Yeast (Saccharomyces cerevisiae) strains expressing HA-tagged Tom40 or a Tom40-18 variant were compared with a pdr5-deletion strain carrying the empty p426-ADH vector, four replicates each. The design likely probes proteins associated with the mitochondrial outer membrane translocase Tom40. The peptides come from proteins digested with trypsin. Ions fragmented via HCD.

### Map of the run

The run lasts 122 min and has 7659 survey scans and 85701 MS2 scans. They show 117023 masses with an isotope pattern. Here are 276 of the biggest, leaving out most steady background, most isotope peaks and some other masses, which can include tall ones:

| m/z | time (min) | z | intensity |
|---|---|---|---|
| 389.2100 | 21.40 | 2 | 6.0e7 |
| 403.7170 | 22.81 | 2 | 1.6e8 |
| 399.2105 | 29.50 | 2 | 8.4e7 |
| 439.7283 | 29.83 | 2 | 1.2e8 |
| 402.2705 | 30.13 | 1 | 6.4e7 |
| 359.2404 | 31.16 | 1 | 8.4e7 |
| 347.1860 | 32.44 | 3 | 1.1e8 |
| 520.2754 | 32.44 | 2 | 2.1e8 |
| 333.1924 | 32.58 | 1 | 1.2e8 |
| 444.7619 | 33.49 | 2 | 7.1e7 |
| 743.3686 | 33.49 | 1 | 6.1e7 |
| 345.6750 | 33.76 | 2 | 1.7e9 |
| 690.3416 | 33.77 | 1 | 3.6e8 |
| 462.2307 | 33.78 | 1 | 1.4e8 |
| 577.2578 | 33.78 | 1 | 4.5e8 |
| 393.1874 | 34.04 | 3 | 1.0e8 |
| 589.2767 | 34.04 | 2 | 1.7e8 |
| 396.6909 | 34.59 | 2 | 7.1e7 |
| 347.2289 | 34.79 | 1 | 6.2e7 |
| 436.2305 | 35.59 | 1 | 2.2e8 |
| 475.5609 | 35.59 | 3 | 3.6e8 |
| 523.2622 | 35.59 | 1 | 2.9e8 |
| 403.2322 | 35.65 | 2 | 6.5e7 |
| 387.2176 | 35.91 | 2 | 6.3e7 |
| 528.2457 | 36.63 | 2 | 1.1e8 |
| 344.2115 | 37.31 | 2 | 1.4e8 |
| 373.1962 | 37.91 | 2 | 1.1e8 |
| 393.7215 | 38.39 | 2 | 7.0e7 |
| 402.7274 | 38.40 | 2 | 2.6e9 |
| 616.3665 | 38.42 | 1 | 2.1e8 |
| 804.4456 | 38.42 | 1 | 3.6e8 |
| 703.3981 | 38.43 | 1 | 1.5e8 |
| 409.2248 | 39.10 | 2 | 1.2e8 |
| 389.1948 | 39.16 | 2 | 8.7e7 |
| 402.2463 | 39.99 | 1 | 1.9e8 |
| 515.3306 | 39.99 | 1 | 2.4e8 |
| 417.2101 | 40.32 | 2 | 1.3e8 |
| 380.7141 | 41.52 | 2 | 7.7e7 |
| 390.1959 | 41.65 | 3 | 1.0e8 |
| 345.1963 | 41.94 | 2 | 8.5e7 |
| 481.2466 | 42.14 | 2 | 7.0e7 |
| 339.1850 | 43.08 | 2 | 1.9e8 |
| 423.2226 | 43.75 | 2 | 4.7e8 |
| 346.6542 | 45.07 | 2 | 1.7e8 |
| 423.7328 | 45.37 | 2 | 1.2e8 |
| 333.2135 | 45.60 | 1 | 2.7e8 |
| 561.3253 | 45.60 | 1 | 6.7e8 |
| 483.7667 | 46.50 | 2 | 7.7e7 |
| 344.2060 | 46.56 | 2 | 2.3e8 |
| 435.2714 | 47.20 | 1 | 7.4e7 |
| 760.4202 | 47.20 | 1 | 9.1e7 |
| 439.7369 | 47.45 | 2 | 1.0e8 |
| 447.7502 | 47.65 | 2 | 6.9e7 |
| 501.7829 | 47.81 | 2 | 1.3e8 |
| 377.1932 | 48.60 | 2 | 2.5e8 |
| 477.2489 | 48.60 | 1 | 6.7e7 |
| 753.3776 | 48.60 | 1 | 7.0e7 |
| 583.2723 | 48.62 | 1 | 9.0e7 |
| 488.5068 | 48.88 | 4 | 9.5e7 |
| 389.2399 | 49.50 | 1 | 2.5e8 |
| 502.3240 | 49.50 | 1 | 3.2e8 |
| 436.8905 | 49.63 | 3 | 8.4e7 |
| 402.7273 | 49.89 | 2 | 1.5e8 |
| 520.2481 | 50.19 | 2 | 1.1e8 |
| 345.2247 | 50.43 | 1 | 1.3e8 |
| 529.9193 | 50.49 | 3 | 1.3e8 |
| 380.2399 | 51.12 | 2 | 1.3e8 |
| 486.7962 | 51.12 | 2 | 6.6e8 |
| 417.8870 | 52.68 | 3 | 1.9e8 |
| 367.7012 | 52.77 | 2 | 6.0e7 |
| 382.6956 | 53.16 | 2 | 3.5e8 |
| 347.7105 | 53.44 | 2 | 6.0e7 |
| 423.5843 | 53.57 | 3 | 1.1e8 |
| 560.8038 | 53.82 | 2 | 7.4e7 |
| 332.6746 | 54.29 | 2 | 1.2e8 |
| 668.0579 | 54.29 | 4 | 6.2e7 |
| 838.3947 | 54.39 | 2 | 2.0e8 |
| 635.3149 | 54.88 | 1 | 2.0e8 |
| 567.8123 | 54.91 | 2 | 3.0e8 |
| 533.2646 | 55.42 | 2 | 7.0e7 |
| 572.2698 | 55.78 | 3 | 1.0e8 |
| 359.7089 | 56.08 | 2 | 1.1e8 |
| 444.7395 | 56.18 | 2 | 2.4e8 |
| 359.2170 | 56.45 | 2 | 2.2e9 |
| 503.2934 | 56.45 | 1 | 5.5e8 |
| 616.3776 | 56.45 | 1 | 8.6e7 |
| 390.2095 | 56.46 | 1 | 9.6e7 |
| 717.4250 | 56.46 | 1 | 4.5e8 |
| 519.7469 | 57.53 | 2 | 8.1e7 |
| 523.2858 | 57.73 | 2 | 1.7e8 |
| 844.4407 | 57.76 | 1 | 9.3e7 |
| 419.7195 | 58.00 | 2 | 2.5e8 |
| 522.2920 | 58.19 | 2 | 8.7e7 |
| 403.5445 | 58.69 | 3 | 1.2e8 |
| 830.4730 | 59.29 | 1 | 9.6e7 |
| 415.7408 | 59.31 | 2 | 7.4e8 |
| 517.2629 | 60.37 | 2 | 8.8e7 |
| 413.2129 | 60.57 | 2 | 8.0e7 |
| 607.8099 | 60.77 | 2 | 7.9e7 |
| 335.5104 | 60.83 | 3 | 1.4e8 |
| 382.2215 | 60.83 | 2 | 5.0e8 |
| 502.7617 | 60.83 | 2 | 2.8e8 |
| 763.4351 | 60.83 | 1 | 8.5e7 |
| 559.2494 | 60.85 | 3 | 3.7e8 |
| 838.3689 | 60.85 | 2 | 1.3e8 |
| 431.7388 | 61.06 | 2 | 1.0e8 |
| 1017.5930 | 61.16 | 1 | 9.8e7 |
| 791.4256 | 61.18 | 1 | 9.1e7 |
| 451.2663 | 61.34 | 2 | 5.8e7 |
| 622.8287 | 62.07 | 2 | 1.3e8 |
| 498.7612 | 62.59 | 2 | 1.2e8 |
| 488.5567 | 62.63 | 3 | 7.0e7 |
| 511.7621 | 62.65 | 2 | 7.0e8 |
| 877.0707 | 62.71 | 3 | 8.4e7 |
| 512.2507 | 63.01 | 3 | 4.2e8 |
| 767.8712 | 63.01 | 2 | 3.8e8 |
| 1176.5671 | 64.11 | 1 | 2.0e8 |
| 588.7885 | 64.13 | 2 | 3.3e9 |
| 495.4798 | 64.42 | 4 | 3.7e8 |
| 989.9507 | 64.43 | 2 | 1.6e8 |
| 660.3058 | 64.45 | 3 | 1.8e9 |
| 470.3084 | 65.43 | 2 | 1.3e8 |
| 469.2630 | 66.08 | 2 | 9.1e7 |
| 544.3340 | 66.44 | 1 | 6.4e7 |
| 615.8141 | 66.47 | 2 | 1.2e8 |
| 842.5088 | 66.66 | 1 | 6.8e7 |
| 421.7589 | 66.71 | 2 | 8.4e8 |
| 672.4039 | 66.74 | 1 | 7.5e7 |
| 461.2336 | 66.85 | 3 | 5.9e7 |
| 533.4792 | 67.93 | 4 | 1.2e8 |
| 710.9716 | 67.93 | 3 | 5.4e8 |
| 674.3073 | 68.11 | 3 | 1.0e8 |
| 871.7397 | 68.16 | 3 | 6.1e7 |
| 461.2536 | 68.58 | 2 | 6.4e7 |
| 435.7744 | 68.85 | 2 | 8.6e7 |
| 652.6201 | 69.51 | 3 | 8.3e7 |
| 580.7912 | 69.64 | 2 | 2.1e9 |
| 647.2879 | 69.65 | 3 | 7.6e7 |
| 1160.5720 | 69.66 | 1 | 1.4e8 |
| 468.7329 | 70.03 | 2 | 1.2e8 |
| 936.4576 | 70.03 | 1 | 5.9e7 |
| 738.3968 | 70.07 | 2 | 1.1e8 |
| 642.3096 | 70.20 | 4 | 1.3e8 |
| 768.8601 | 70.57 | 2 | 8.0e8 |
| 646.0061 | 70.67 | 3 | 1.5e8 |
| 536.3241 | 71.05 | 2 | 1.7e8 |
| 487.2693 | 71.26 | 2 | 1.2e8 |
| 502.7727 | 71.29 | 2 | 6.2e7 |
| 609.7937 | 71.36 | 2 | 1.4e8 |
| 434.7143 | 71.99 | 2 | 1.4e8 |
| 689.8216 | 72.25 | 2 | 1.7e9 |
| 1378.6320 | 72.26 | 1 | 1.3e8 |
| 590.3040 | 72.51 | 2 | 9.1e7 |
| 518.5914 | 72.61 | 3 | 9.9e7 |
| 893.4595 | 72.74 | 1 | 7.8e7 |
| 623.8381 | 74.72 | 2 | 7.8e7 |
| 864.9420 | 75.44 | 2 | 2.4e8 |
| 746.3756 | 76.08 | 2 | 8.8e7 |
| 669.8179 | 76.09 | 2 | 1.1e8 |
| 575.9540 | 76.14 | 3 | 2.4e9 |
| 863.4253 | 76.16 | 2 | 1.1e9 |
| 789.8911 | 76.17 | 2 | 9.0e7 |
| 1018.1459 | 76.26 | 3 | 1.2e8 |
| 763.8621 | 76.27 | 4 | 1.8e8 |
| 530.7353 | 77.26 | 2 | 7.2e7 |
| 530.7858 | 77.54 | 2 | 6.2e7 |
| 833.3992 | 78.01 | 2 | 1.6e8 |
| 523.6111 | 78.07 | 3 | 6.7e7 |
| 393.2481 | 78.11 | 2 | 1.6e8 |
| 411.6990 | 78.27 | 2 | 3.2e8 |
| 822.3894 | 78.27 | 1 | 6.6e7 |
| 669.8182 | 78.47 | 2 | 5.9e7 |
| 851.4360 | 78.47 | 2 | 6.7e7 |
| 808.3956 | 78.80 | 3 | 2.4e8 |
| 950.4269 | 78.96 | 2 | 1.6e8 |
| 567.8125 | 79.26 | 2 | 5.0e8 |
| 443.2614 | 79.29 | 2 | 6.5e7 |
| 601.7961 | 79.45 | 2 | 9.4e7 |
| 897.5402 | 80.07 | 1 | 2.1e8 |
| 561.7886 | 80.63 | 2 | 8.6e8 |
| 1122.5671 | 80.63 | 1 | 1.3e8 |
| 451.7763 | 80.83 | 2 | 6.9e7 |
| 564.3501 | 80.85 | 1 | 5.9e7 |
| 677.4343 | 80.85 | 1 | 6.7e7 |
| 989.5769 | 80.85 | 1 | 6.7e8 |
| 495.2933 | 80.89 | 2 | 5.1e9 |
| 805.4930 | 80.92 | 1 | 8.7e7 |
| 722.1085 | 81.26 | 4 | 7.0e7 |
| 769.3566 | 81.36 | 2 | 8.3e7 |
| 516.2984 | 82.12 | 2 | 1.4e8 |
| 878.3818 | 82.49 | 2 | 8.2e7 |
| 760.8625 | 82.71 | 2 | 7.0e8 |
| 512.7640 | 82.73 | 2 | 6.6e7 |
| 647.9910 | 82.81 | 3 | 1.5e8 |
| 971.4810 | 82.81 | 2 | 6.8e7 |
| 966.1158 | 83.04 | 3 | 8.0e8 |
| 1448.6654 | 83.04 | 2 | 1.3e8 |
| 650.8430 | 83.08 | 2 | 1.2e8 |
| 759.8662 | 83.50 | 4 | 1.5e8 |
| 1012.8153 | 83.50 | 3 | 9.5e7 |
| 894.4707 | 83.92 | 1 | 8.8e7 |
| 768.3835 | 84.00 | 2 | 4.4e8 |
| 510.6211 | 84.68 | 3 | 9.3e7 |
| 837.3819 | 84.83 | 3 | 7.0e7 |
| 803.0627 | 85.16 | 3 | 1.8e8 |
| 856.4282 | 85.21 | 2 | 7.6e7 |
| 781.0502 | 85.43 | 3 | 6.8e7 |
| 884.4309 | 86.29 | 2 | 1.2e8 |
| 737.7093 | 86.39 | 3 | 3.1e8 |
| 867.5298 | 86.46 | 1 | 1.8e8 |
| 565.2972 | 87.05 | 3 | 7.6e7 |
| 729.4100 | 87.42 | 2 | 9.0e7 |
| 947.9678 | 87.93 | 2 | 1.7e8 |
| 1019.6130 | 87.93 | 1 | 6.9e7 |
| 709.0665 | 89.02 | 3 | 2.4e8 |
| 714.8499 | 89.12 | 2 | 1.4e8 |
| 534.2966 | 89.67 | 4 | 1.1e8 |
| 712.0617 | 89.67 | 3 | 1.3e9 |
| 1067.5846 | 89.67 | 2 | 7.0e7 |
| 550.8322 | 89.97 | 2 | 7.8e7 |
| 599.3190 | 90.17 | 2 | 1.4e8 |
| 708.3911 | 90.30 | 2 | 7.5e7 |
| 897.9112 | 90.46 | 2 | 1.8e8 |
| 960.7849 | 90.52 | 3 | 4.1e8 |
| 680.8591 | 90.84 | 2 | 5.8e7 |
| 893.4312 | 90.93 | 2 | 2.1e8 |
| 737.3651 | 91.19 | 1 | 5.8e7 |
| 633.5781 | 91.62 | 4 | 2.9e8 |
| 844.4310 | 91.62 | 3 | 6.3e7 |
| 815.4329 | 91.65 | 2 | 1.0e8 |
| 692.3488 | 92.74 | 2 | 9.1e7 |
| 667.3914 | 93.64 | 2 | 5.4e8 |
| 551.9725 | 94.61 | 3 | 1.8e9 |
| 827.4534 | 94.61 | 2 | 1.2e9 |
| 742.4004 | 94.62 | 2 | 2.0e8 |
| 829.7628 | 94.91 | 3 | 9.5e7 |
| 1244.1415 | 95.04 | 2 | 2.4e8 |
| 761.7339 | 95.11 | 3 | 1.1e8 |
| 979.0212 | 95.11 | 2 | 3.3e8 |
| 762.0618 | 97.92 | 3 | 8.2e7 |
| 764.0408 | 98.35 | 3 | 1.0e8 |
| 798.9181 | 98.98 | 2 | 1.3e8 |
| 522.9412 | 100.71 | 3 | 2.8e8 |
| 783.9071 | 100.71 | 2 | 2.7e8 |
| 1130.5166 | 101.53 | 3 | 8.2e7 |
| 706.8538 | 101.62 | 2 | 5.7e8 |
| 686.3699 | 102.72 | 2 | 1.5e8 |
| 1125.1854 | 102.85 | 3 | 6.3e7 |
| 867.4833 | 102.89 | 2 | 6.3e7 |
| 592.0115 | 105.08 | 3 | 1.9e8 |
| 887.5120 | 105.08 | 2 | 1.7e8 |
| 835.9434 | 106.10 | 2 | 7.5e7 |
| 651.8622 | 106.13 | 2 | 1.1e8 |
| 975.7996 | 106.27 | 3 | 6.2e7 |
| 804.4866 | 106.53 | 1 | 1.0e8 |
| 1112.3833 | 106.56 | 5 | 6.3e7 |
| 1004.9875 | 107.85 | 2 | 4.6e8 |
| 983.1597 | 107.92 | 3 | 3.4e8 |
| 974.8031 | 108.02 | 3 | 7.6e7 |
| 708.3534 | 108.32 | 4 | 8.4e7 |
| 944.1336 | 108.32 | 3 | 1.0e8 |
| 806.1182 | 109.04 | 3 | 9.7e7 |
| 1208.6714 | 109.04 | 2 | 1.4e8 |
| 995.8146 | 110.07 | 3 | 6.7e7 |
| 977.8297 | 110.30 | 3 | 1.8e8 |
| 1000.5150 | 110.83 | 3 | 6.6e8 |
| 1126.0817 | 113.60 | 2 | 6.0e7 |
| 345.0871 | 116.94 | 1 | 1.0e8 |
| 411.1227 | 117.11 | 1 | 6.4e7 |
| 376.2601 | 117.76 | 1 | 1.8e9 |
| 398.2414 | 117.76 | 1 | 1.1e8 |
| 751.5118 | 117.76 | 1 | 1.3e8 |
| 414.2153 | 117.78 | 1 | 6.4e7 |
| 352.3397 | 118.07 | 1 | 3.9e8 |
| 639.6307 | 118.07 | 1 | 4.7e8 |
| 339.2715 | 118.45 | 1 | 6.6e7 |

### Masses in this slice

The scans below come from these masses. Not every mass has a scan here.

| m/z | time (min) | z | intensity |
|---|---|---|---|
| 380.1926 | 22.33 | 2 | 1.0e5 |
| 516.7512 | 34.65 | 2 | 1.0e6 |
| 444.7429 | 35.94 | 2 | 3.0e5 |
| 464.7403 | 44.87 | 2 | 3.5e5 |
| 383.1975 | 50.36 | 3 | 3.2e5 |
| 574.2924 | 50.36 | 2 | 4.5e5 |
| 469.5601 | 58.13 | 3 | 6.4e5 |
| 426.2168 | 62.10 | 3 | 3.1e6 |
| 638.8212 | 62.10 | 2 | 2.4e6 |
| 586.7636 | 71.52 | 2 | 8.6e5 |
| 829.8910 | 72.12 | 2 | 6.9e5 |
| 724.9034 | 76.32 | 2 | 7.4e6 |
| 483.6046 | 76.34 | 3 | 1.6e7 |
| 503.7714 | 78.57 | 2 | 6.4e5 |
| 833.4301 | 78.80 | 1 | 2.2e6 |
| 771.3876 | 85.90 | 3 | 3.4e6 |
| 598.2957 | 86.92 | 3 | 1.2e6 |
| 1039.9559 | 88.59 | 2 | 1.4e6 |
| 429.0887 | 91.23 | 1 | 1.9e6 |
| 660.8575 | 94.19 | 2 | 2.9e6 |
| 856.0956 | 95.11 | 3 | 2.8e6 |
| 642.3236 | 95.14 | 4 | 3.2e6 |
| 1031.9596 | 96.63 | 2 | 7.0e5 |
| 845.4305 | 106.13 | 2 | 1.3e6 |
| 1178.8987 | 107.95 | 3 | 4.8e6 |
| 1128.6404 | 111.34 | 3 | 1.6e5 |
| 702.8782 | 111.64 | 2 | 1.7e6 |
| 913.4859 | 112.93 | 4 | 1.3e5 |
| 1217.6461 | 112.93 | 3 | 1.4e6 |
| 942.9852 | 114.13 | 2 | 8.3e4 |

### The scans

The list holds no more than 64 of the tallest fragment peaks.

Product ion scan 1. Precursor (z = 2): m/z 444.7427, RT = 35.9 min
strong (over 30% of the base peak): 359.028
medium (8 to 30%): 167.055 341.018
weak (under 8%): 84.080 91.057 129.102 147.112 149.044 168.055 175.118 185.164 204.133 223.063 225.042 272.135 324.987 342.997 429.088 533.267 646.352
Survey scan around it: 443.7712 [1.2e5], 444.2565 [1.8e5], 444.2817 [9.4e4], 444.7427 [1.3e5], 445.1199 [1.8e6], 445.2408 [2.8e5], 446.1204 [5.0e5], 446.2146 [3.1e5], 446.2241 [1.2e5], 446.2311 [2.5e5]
Peptide matches: {"VLQSAQDK": 0.60}
Peak assignments:
84.080	K-17 immonium
129.102	y(1)-18
147.112	y(1)
185.164	a(2)

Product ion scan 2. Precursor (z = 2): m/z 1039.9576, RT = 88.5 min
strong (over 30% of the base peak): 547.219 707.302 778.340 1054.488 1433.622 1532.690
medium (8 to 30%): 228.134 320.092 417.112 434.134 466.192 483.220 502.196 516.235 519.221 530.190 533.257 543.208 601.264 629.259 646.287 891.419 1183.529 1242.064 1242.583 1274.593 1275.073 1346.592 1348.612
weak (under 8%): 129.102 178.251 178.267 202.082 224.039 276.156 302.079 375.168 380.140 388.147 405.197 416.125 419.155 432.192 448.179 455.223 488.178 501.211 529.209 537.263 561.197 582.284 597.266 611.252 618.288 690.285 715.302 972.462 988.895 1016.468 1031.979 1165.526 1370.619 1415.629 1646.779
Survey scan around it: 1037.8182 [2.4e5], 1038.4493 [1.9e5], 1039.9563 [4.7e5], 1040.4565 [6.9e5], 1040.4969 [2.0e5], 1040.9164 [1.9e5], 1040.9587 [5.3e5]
Peptide matches: {"DGM[+15.9949]NLVSYEYIAC[+71.0371]QEEK": 0.90}
Peak assignments:
129.102	y(1)-18
228.134	internal NL
276.156	y(2)
302.079	b(3)-18
320.092	b(3)
375.168	internal M[+15.9949]NL
405.197	y(3)
416.125	b(4)-18
417.112	b(4)-17
432.192	internal GM[+15.9949]NL
434.134	b(4)
483.220	b(5)-64
516.235	y(4)-17
519.221	a(5)
529.209	b(5)-18
530.190	b(5)-17
533.257	y(4)
543.208	internal SYEY
547.219	b(5)
561.197	internal C[+71.0371]QEE
582.284	b(6)-64
618.288	a(6)
629.259	b(6)-17
646.287	b(6)
707.302	y(5)
715.302	b(7)-18
778.340	y(6)
891.419	y(7)
1054.488	y(8)
1165.526	y(9)-18
1183.529	y(9)
1346.592	y(10)
1433.622	y(11)
1532.690	y(12)

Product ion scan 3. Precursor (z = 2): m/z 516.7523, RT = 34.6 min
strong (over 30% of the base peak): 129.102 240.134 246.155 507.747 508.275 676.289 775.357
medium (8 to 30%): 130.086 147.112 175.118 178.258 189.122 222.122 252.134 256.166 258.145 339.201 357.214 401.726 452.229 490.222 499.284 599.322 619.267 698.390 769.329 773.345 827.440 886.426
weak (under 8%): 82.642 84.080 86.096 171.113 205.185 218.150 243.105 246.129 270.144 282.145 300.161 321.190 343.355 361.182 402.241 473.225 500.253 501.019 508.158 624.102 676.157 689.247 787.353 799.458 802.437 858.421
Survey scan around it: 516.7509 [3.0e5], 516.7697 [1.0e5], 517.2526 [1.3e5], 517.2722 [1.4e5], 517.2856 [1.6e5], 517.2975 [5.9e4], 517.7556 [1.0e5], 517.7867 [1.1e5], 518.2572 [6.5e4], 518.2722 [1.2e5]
Peptide matches: {"EKVGEEDAR": 0.99}
Peak assignments:
84.080	K-17 immonium
175.118	y(1)
240.134	b(2)-18
246.155	y(2)
258.145	b(2)
339.201	b(3)-18
357.214	b(3)
361.182	y(3)
452.229	y(8)^2
490.222	y(4)
507.747	prec-18^2
619.267	y(5)
676.289	y(6)
769.329	b(7)-18
775.357	y(7)
886.426	y(8)-17

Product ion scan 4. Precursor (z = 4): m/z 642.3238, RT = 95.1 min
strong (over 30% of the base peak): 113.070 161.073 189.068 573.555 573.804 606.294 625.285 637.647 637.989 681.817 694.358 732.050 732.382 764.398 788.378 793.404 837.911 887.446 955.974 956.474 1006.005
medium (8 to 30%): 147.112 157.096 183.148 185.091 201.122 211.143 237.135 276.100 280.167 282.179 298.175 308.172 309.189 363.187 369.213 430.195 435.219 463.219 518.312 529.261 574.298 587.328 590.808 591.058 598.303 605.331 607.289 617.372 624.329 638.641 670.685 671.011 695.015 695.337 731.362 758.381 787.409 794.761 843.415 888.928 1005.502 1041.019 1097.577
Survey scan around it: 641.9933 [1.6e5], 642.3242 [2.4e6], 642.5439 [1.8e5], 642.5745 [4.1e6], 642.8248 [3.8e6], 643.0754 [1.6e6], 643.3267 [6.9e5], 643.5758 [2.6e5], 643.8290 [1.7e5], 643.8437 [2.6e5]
Peptide matches: {"GMSPLAVHVVNVLGGREEDGWSEK": 0.99}
Peak assignments:
147.112	y(1)
157.096	internal SP-28
161.073	a(2)
183.148	internal PL-28
185.091	internal SP
189.068	b(2)
211.143	internal PL
237.135	internal VH
276.100	b(3)
280.167	internal SPL-18
298.175	internal SPL
308.172	internal AVH
363.187	y(3)
369.213	internal SPLA
518.312	internal PLAVH
573.555	y(21)^4
573.804	y(21)^4 isotope
606.294	y(5)
625.285	y(11)^2
637.647	y(17)^3
670.685	y(18)^3
681.817	y(12)^2
694.358	y(19)^3
731.362	y(13)^2
732.050	y(20)^3
732.382	y(20)^3 isotope
764.398	y(21)^3
788.378	y(14)^2
793.404	b(8)
837.911	y(15)^2
887.446	y(16)^2
955.974	y(17)^2
956.474	y(17)^2 isotope
1005.502	y(18)^2
1006.005	y(18)^2 isotope
1041.019	y(19)^2
1097.577	y(20)^2

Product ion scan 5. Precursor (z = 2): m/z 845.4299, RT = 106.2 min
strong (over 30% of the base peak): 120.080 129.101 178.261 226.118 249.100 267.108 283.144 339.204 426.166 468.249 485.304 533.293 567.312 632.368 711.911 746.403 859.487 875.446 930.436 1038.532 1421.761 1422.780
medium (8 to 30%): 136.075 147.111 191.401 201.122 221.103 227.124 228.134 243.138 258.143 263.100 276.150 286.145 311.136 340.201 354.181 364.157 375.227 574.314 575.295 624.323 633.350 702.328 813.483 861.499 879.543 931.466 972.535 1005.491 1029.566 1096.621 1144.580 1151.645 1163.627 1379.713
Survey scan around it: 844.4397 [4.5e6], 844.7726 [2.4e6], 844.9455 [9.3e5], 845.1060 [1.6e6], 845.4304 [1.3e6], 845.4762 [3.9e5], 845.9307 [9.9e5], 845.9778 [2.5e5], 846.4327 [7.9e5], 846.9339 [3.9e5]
Peptide matches: {"FYDLLYENFPQIK": 0.99}
Peak assignments:
120.080	F immonium
129.101	y(1)-18
136.075	Y immonium
147.111	y(1)
283.144	a(2)
311.136	b(2)
426.166	b(3)
485.304	y(4)
567.312	y(9)-18^2
624.323	y(10)-17^2
632.368	y(5)
746.403	y(6)
875.446	y(7)
1038.532	y(8)
1379.713	y(11)

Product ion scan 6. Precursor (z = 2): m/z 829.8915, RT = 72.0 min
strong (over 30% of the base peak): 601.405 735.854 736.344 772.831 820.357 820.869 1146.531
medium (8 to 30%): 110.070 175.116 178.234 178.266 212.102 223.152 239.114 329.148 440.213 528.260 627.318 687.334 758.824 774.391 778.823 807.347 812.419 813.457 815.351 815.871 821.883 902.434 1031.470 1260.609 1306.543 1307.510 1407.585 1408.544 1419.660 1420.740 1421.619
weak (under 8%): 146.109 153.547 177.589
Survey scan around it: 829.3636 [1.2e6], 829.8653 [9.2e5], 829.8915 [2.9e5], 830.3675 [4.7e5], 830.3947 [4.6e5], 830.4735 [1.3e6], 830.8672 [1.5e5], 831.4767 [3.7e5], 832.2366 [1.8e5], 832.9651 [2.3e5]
Peptide matches: {"STPNLDEQFVESHR": 0.99}
Peak assignments:
110.070	H immonium
175.116	y(1)
440.213	internal PNLD
528.260	y(4)
627.318	y(5)
687.334	y(11)^2
735.854	y(12)^2
774.391	y(6)
902.434	y(7)
1031.470	y(8)
1146.531	y(9)

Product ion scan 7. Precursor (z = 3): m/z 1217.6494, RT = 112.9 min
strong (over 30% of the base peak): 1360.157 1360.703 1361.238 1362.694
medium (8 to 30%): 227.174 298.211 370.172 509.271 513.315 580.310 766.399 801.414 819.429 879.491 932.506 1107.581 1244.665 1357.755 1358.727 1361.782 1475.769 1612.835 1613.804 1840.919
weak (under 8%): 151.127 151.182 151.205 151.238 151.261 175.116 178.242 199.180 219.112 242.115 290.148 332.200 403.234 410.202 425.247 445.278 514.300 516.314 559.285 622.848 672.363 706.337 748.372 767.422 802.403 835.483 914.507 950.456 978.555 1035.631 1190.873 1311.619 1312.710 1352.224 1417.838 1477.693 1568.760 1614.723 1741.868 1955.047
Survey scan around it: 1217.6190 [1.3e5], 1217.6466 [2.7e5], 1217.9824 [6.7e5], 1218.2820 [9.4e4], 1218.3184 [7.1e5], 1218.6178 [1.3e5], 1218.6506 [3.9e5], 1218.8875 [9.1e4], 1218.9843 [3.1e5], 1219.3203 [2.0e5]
Peptide matches: {"LLAFASSELPPSQVASVIVEHIPAMLQSANVFER": 0.90}
Peak assignments:
175.116	y(1)
199.180	a(2)
227.174	b(2)
290.148	internal AFA
298.211	b(3)
403.234	internal LAFA
410.202	internal PPSQ
445.278	b(4)
509.271	internal PPSQV
516.314	b(5)
580.310	internal PPSQVA
672.363	b(7)-18
801.414	b(8)-18
819.429	b(8)
914.507	b(9)-18
932.506	b(9)
950.456	y(8)
1362.694	y(12)
1475.769	y(13)
1612.835	y(14)
1741.868	y(15)
1840.919	y(16)

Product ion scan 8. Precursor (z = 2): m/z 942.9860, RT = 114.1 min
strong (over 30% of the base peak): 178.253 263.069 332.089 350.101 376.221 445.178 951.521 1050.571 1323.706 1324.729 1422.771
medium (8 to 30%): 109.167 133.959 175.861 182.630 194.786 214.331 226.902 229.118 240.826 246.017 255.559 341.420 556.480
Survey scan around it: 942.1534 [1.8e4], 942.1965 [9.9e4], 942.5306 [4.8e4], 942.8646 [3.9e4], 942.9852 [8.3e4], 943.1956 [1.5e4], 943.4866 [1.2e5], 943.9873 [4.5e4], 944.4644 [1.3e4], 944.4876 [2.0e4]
Peptide matches: {"M[+15.9949]DSLVSSVVSLFEVATGK": 0.90}
Peak assignments:
229.118	internal EV
263.069	b(2)
332.089	b(3)-18
350.101	b(3)
376.221	y(4)
445.178	b(4)-18
951.521	y(9)
1050.571	y(10)
1323.706	y(13)
1422.771	y(14)

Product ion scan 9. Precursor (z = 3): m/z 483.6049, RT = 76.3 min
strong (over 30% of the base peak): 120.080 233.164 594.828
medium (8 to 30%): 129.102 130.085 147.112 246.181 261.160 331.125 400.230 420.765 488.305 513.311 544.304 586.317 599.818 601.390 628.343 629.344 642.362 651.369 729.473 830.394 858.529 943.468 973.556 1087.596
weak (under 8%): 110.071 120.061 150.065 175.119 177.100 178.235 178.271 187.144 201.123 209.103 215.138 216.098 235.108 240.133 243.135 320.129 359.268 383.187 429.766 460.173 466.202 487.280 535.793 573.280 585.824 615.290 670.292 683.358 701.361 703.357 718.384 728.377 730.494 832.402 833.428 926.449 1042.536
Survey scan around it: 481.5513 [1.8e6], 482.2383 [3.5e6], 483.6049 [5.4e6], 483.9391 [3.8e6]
Peptide matches: {"FLTNDEKLEIVK": 0.99}
Peak assignments:
120.080	F immonium
129.102	y(1)-18
130.085	y(1)-17
147.112	y(1)
187.144	internal LT-28
215.138	internal LT
216.098	internal TN
233.164	a(2)
243.135	internal LE
246.181	y(2)
261.160	b(2)
331.125	internal TND
359.268	y(3)
420.765	y(7)-18^2
429.766	y(7)^2
487.280	y(8)^2
488.305	y(4)
535.793	y(9)-17^2
544.304	y(9)^2
585.824	y(10)-18^2
586.317	y(10)-17^2
594.828	y(10)^2
601.390	y(5)
642.362	y(11)-18^2
651.369	y(11)^2
830.394	b(7)-18
858.529	y(7)
973.556	y(8)
1087.596	y(9)

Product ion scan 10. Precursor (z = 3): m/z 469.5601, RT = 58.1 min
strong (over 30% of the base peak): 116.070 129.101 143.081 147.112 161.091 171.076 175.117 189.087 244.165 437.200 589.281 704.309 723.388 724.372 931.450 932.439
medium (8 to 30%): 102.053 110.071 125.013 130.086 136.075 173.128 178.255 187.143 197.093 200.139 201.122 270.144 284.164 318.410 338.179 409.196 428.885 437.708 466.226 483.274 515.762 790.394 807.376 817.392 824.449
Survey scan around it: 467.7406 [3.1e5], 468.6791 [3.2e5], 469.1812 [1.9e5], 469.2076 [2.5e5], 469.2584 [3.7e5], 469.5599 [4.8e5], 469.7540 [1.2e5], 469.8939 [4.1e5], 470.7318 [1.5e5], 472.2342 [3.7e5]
Peptide matches: {"STSTVNLN[+0.9840]NHYR": 0.98}
Peak assignments:
110.071	H immonium
136.075	Y immonium
161.091	a(2)
171.076	b(2)-18
173.128	internal TV-28
175.117	y(1)
189.087	b(2)
201.122	internal TV
338.179	y(2)
409.196	y(6)^2
466.226	y(7)^2
515.762	y(8)^2
589.281	y(4)
704.309	y(5)
817.392	y(6)
931.450	y(7)
932.439	b(9)

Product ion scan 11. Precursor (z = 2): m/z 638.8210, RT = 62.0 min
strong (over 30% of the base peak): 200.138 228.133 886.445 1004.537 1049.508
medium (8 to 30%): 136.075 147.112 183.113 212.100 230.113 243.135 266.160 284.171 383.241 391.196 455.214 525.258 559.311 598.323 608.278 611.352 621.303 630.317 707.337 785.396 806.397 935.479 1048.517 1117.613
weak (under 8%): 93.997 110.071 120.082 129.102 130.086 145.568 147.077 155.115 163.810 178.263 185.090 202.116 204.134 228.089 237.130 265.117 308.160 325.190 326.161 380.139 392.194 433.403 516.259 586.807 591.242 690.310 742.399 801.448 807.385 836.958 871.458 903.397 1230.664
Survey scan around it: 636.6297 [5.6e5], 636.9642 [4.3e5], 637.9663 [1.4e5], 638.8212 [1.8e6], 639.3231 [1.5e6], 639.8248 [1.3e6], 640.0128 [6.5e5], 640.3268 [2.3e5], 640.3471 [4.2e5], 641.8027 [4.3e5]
Peptide matches: {"NLYTC[+71.0371]EVVHK": 0.90}
Peak assignments:
110.071	H immonium
129.102	y(1)-18
130.086	y(1)-17
136.075	Y immonium
147.112	y(1)
200.138	a(2)
228.133	b(2)
265.117	internal YT
266.160	y(2)-18
284.171	y(2)
383.241	y(3)
391.196	b(3)
516.259	y(8)-18^2
525.258	y(8)^2
611.352	y(5)
630.317	prec-17^2
785.396	y(6)
886.445	y(7)
1049.508	y(8)

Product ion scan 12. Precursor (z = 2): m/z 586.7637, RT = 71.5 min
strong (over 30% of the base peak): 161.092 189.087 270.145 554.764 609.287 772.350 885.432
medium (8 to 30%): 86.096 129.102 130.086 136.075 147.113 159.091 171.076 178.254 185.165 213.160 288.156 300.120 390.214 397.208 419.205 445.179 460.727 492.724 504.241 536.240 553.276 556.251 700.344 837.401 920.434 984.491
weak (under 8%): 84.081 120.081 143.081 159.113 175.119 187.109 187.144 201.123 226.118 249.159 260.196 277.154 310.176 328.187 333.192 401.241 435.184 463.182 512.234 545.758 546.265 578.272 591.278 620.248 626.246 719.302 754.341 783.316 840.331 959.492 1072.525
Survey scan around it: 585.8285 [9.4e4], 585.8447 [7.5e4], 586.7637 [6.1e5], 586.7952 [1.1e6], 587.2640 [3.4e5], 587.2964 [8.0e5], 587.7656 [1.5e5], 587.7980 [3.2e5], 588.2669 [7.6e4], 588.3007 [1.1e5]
Peptide matches: {"TSM[+15.9949]HFYGWK": 0.99}
Peak assignments:
84.081	K-17 immonium
120.081	F immonium
129.102	y(1)-18
130.086	y(1)-17
136.075	Y immonium
147.113	y(1)
159.091	W immonium
161.092	a(2)
171.076	b(2)-18
189.087	b(2)
333.192	y(2)
390.214	y(3)
419.205	y(6)^2
460.727	y(7)-64^2
492.724	y(7)^2
504.241	y(8)-64^2
536.240	y(8)^2
553.276	y(4)
554.764	prec-64^2
556.251	b(5)-64
620.248	b(5)
700.344	y(5)
783.316	b(6)
837.401	y(6)
840.331	b(7)
920.434	y(7)-64

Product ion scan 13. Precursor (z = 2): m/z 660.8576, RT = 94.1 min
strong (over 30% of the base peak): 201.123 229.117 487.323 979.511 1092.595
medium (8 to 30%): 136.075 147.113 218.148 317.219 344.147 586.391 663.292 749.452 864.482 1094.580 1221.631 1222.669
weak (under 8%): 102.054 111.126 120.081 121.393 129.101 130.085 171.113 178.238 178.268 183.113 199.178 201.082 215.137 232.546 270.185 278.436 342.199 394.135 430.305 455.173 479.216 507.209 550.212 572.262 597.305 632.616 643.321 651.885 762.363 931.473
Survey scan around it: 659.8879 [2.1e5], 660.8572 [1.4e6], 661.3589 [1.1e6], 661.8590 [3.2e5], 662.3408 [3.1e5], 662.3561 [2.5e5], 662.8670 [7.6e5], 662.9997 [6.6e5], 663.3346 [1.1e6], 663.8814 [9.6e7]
Peptide matches: {"VELDDYVGLVAK": 0.99}
Peak assignments:
102.054	E immonium
129.101	y(1)-18
130.085	y(1)-17
136.075	Y immonium
147.113	y(1)
171.113	internal GL
201.123	a(2)
218.148	y(2)
229.117	b(2)
317.219	y(3)
342.199	b(3)
344.147	internal LDD
430.305	y(4)
487.323	y(5)
507.209	internal LDDY
572.262	b(5)
586.391	y(6)
749.452	y(7)
864.482	y(8)
979.511	y(9)
1092.595	y(10)
1221.631	y(11)

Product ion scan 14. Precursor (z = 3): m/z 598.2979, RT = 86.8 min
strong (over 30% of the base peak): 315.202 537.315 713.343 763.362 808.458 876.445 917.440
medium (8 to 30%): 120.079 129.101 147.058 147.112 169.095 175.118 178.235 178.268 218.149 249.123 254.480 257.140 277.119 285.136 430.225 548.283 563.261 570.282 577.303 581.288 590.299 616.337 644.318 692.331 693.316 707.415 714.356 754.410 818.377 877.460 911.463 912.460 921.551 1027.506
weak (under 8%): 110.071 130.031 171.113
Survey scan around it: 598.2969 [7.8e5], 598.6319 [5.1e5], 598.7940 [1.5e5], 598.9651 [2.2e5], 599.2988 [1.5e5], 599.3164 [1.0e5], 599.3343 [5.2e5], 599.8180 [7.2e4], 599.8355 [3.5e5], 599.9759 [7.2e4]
Peptide matches: {"KATVDEC[+71.0371]VLADFDPAK": 0.90}
Peak assignments:
120.079	F immonium
129.101	y(1)-18
147.112	y(1)
218.149	y(2)
315.202	y(3)
430.225	y(4)
577.303	y(5)
644.318	b(6)
692.331	y(6)
763.362	y(7)
818.377	b(7)
876.445	y(8)
917.440	b(8)

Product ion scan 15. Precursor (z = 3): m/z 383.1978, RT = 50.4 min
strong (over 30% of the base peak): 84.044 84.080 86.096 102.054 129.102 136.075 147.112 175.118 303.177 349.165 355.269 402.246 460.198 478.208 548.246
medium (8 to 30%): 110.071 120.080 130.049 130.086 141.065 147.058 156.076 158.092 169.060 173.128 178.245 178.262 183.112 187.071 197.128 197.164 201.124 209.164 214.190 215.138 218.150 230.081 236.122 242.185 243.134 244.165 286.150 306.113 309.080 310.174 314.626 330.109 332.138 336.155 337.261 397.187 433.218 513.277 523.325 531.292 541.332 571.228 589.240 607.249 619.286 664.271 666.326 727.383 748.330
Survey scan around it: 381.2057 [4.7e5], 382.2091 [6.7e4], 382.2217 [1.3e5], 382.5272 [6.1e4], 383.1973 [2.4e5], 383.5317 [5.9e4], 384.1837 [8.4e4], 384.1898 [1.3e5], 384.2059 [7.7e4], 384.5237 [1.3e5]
Peptide matches: {"KLLEGEEC[+71.0371]R": 0.90}
Peak assignments:
84.044	E-18 immonium
84.080	K-17 immonium
86.096	L/I immonium
102.054	E immonium
158.092	y(1)-17
175.118	y(1)
214.190	a(2)
242.185	b(2)
332.138	y(2)-17
337.261	b(3)-18
349.165	y(2)
355.269	b(3)
460.198	y(3)-18
478.208	y(3)
523.325	b(5)-18
541.332	b(5)
589.240	y(4)-18
607.249	y(4)
664.271	y(5)

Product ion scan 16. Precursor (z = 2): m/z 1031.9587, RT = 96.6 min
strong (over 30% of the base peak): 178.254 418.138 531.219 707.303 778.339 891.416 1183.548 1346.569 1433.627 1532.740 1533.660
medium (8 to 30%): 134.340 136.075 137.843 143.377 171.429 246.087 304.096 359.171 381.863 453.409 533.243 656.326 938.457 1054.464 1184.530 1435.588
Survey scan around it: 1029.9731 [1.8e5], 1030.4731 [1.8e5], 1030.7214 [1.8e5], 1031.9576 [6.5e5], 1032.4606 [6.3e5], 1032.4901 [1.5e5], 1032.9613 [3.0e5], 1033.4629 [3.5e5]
Relative to scan 2, this peptide measures about 16.00 Da lighter. Recurring here: that scan's y(5), y(6), y(7), y(9), y(10) and y(11). Shifted by that mass: scan 2's b(3) to 304.096, b(4) to 418.138, b(5) to 531.219.
Peptide matches: {"DGMNLVSYEYIAC[+71.0371]QEEK": 0.90}
Peak assignments:
136.075	Y immonium
304.096	b(3)
359.171	internal MNL
418.138	b(4)
531.219	b(5)
707.303	y(5)
778.339	y(6)
891.416	y(7)
1183.548	y(9)
1346.569	y(10)
1433.627	y(11)

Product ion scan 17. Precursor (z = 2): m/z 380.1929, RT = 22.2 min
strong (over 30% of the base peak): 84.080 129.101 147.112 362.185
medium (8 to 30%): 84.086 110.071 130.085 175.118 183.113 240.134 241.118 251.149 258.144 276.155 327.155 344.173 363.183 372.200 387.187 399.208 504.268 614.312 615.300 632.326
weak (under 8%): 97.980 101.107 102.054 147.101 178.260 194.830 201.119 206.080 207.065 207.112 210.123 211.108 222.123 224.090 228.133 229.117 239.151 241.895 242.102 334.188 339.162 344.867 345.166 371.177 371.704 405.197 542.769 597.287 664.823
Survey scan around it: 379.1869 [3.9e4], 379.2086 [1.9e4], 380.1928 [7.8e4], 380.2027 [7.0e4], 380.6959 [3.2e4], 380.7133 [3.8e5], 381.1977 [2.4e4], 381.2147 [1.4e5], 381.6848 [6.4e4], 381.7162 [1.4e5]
Peptide matches: unknown

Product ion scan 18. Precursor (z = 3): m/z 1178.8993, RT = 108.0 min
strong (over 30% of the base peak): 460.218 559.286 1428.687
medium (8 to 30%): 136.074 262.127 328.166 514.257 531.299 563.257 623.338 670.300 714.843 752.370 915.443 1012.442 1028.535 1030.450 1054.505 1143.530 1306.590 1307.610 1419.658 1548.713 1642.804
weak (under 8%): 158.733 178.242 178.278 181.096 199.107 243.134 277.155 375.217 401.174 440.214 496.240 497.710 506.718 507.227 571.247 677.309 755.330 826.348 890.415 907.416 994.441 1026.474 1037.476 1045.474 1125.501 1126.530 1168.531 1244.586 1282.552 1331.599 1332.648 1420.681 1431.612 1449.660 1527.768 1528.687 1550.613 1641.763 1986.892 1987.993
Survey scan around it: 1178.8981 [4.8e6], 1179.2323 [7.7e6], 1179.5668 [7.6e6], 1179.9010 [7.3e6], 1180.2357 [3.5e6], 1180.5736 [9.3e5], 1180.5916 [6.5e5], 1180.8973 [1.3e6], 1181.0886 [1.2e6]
Peptide matches: {"VPQN[+0.9840]GSGNSTSIYLEPTFNVPSSELYETFLDK": 0.85}
Peak assignments:
136.074	Y immonium
181.096	internal PT-18
199.107	internal PT
243.134	internal LE
277.155	internal IY
375.217	y(3)
440.214	b(4)
460.218	internal PTFN
559.286	internal PTFNV
623.338	y(5)
677.309	internal PSSELY
714.843	y(12)^2
752.370	y(6)
755.330	b(8)
915.443	y(7)
1012.442	b(11)-18
1028.535	y(8)
1030.450	b(11)
1125.501	b(12)-18
1143.530	b(12)
1244.586	y(10)
1306.590	b(13)
1419.658	b(14)
1428.687	y(12)
1527.768	y(13)
1548.713	b(15)

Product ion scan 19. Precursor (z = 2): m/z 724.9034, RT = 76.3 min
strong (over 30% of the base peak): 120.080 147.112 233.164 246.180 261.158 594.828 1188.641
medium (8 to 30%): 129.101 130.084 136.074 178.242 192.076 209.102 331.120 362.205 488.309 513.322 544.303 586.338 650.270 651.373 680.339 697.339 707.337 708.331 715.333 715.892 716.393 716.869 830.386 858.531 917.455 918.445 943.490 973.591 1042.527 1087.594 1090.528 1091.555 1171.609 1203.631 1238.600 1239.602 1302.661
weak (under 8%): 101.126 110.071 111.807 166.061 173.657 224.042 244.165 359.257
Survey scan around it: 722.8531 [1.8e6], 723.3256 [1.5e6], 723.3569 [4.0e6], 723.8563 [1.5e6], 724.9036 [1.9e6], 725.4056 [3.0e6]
Same neutral mass as scan 9, in a different charge state and at about the same time. The peaks in common include scan 9's y(1), y(2), y(4), y(7), y(9), y(9)^2, y(10)^2 and y(11)^2.
Peptide matches: {"FLTNDEKLEIVK": 0.99}
Peak assignments:
120.080	F immonium
129.101	y(1)-18
130.084	y(1)-17
147.112	y(1)
233.164	a(2)
246.180	y(2)
261.158	b(2)
362.205	b(3)
488.309	y(4)
544.303	y(9)^2
594.828	y(10)^2
651.373	y(11)^2
715.892	prec-18^2
716.393	prec-17^2
858.531	y(7)
943.490	b(8)-18
1087.594	y(9)
1090.528	b(9)
1171.609	y(10)-17
1188.641	y(10)
1203.631	b(10)

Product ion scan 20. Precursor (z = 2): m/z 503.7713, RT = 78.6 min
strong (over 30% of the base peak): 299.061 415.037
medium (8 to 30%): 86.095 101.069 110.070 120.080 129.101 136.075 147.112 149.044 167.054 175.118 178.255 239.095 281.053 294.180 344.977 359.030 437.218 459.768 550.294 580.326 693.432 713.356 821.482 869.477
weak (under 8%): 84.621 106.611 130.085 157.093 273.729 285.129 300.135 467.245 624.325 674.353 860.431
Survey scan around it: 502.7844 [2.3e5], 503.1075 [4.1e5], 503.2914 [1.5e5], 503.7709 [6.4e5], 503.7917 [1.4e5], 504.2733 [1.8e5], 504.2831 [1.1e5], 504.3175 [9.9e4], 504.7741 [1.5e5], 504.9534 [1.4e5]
Peptide matches: {"HGIELYFK": 0.99}
Peak assignments:
86.095	L/I immonium
110.070	H immonium
120.080	F immonium
129.101	y(1)-18
130.085	y(1)-17
136.075	Y immonium
147.112	y(1)
294.180	y(2)
437.218	b(4)
550.294	b(5)
713.356	b(6)
860.431	b(7)
869.477	y(7)

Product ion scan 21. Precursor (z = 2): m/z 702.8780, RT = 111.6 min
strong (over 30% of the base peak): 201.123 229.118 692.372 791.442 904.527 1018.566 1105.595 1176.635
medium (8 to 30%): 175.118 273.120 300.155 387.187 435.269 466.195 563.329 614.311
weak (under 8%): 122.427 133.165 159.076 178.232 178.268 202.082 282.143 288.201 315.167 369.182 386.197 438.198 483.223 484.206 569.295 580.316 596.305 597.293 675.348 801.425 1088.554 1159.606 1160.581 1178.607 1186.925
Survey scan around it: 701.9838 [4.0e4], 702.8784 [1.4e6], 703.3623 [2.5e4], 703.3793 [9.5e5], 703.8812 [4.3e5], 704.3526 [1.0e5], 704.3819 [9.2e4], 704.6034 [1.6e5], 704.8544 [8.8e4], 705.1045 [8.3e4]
Peptide matches: {"DLASNLVEQFLR": 0.99}
Peak assignments:
159.076	internal AS
175.118	y(1)
201.123	a(2)
202.082	internal SN
229.118	b(2)
273.120	internal ASN
282.143	b(3)-18
288.201	y(2)
300.155	b(3)
315.167	internal SNL
369.182	b(4)-18
387.187	b(4)
435.269	y(3)
483.223	b(5)-18
484.206	b(5)-17
563.329	y(4)
580.316	y(10)-17^2
596.305	b(6)-18
597.293	b(6)-17
614.311	b(6)
675.348	y(5)-17
692.372	y(5)
791.442	y(6)
904.527	y(7)
1018.566	y(8)
1088.554	y(9)-17
1105.595	y(9)
1159.606	y(10)-17
1176.635	y(10)

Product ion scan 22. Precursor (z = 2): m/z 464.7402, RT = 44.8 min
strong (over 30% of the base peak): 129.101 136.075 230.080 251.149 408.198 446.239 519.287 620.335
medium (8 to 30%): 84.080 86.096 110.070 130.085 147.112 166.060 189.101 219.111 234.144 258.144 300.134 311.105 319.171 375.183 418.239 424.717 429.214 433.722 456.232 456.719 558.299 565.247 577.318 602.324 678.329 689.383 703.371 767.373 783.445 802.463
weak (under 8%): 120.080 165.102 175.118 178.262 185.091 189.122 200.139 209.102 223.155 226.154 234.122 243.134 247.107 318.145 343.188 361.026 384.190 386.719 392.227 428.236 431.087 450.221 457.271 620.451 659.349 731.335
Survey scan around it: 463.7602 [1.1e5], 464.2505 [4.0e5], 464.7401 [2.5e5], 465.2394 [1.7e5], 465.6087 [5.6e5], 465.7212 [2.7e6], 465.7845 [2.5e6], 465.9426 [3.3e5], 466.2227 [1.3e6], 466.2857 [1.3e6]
Peptide matches: {"LHIDSSEK": 0.50, "LHLDSSEK": 0.50}
Peak assignments for the first candidate:
84.080	K-17 immonium
86.096	L/I immonium
110.070	H immonium
129.101	y(1)-18
130.085	y(1)-17
147.112	y(1)
223.155	a(2)
251.149	b(2)
258.144	y(2)-18
408.198	y(7)^2
450.221	y(4)
456.232	prec-17^2
565.247	y(5)
678.329	y(6)

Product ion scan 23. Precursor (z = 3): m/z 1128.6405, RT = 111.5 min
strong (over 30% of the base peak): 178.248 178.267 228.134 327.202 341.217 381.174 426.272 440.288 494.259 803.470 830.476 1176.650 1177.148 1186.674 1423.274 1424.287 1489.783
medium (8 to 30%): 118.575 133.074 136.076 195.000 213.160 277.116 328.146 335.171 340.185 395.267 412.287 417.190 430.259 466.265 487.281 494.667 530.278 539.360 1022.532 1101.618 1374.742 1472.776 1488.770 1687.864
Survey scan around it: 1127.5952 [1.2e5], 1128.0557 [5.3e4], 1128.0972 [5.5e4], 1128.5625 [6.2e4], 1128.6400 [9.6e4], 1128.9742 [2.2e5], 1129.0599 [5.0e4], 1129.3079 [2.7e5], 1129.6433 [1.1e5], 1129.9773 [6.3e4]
Peptide matches: {"INLVVPGPELPLVN[+0.9840]GITSVFHSVGIPVFGPSVK": 0.75}
Peak assignments:
228.134	b(2)
327.202	internal NLV
340.185	internal PEL
341.217	b(3)
381.174	internal PGPE
412.287	a(4)
426.272	internal NLVV
430.259	y(4)
440.288	b(4)
487.281	y(5)
494.259	internal PGPEL
539.360	b(5)
830.476	y(8)
1176.650	y(23)^2
1177.148	y(23)^2 isotope
1186.674	y(12)
1374.742	y(27)^2
1423.274	y(28)^2

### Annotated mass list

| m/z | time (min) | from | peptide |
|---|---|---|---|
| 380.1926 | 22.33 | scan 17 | unknown |
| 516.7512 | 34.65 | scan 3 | EKVGEEDAR |
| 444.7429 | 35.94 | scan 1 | VLQSAQDK (uncertain) |
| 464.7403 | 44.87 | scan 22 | LHIDSSEK (I or L uncertain) |
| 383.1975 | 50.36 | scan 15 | KLLEGEEC[+71.0371]R |
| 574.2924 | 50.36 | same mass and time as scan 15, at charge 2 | KLLEGEEC[+71.0371]R |
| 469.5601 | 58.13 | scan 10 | STSTVNLN[+0.9840]NHYR |
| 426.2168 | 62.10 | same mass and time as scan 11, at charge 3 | NLYTC[+71.0371]EVVHK |
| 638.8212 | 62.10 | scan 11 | NLYTC[+71.0371]EVVHK |
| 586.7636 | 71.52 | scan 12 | TSM[+15.9949]HFYGWK |
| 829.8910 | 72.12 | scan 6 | STPNLDEQFVESHR |
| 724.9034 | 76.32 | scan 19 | FLTNDEKLEIVK |
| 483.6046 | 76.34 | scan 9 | FLTNDEKLEIVK |
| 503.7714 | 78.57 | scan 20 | HGIELYFK |
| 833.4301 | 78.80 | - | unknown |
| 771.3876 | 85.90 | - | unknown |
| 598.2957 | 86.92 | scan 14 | KATVDEC[+71.0371]VLADFDPAK |
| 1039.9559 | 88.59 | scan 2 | DGM[+15.9949]NLVSYEYIAC[+71.0371]QEEK |
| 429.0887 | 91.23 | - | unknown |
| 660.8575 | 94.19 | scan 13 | VELDDYVGLVAK |
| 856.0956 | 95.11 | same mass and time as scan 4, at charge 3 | GMSPLAVHVVNVLGGREEDGWSEK |
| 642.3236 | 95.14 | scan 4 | GMSPLAVHVVNVLGGREEDGWSEK |
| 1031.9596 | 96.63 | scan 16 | DGMNLVSYEYIAC[+71.0371]QEEK |
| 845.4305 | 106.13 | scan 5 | FYDLLYENFPQIK |
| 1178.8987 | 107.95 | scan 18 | VPQN[+0.9840]GSGNSTSIYLEPTFNVPSSELYETFLDK |
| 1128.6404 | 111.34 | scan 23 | INLVVPGPELPLVN[+0.9840]GITSVFHSVGIPVFGPSVK (uncertain) |
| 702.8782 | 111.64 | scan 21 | DLASNLVEQFLR |
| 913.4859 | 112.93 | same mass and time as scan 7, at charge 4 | LLAFASSELPPSQVASVIVEHIPAMLQSANVFER |
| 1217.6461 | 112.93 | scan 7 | LLAFASSELPPSQVASVIVEHIPAMLQSANVFER |
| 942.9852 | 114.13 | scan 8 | M[+15.9949]DSLVSSVVSLFEVATGK |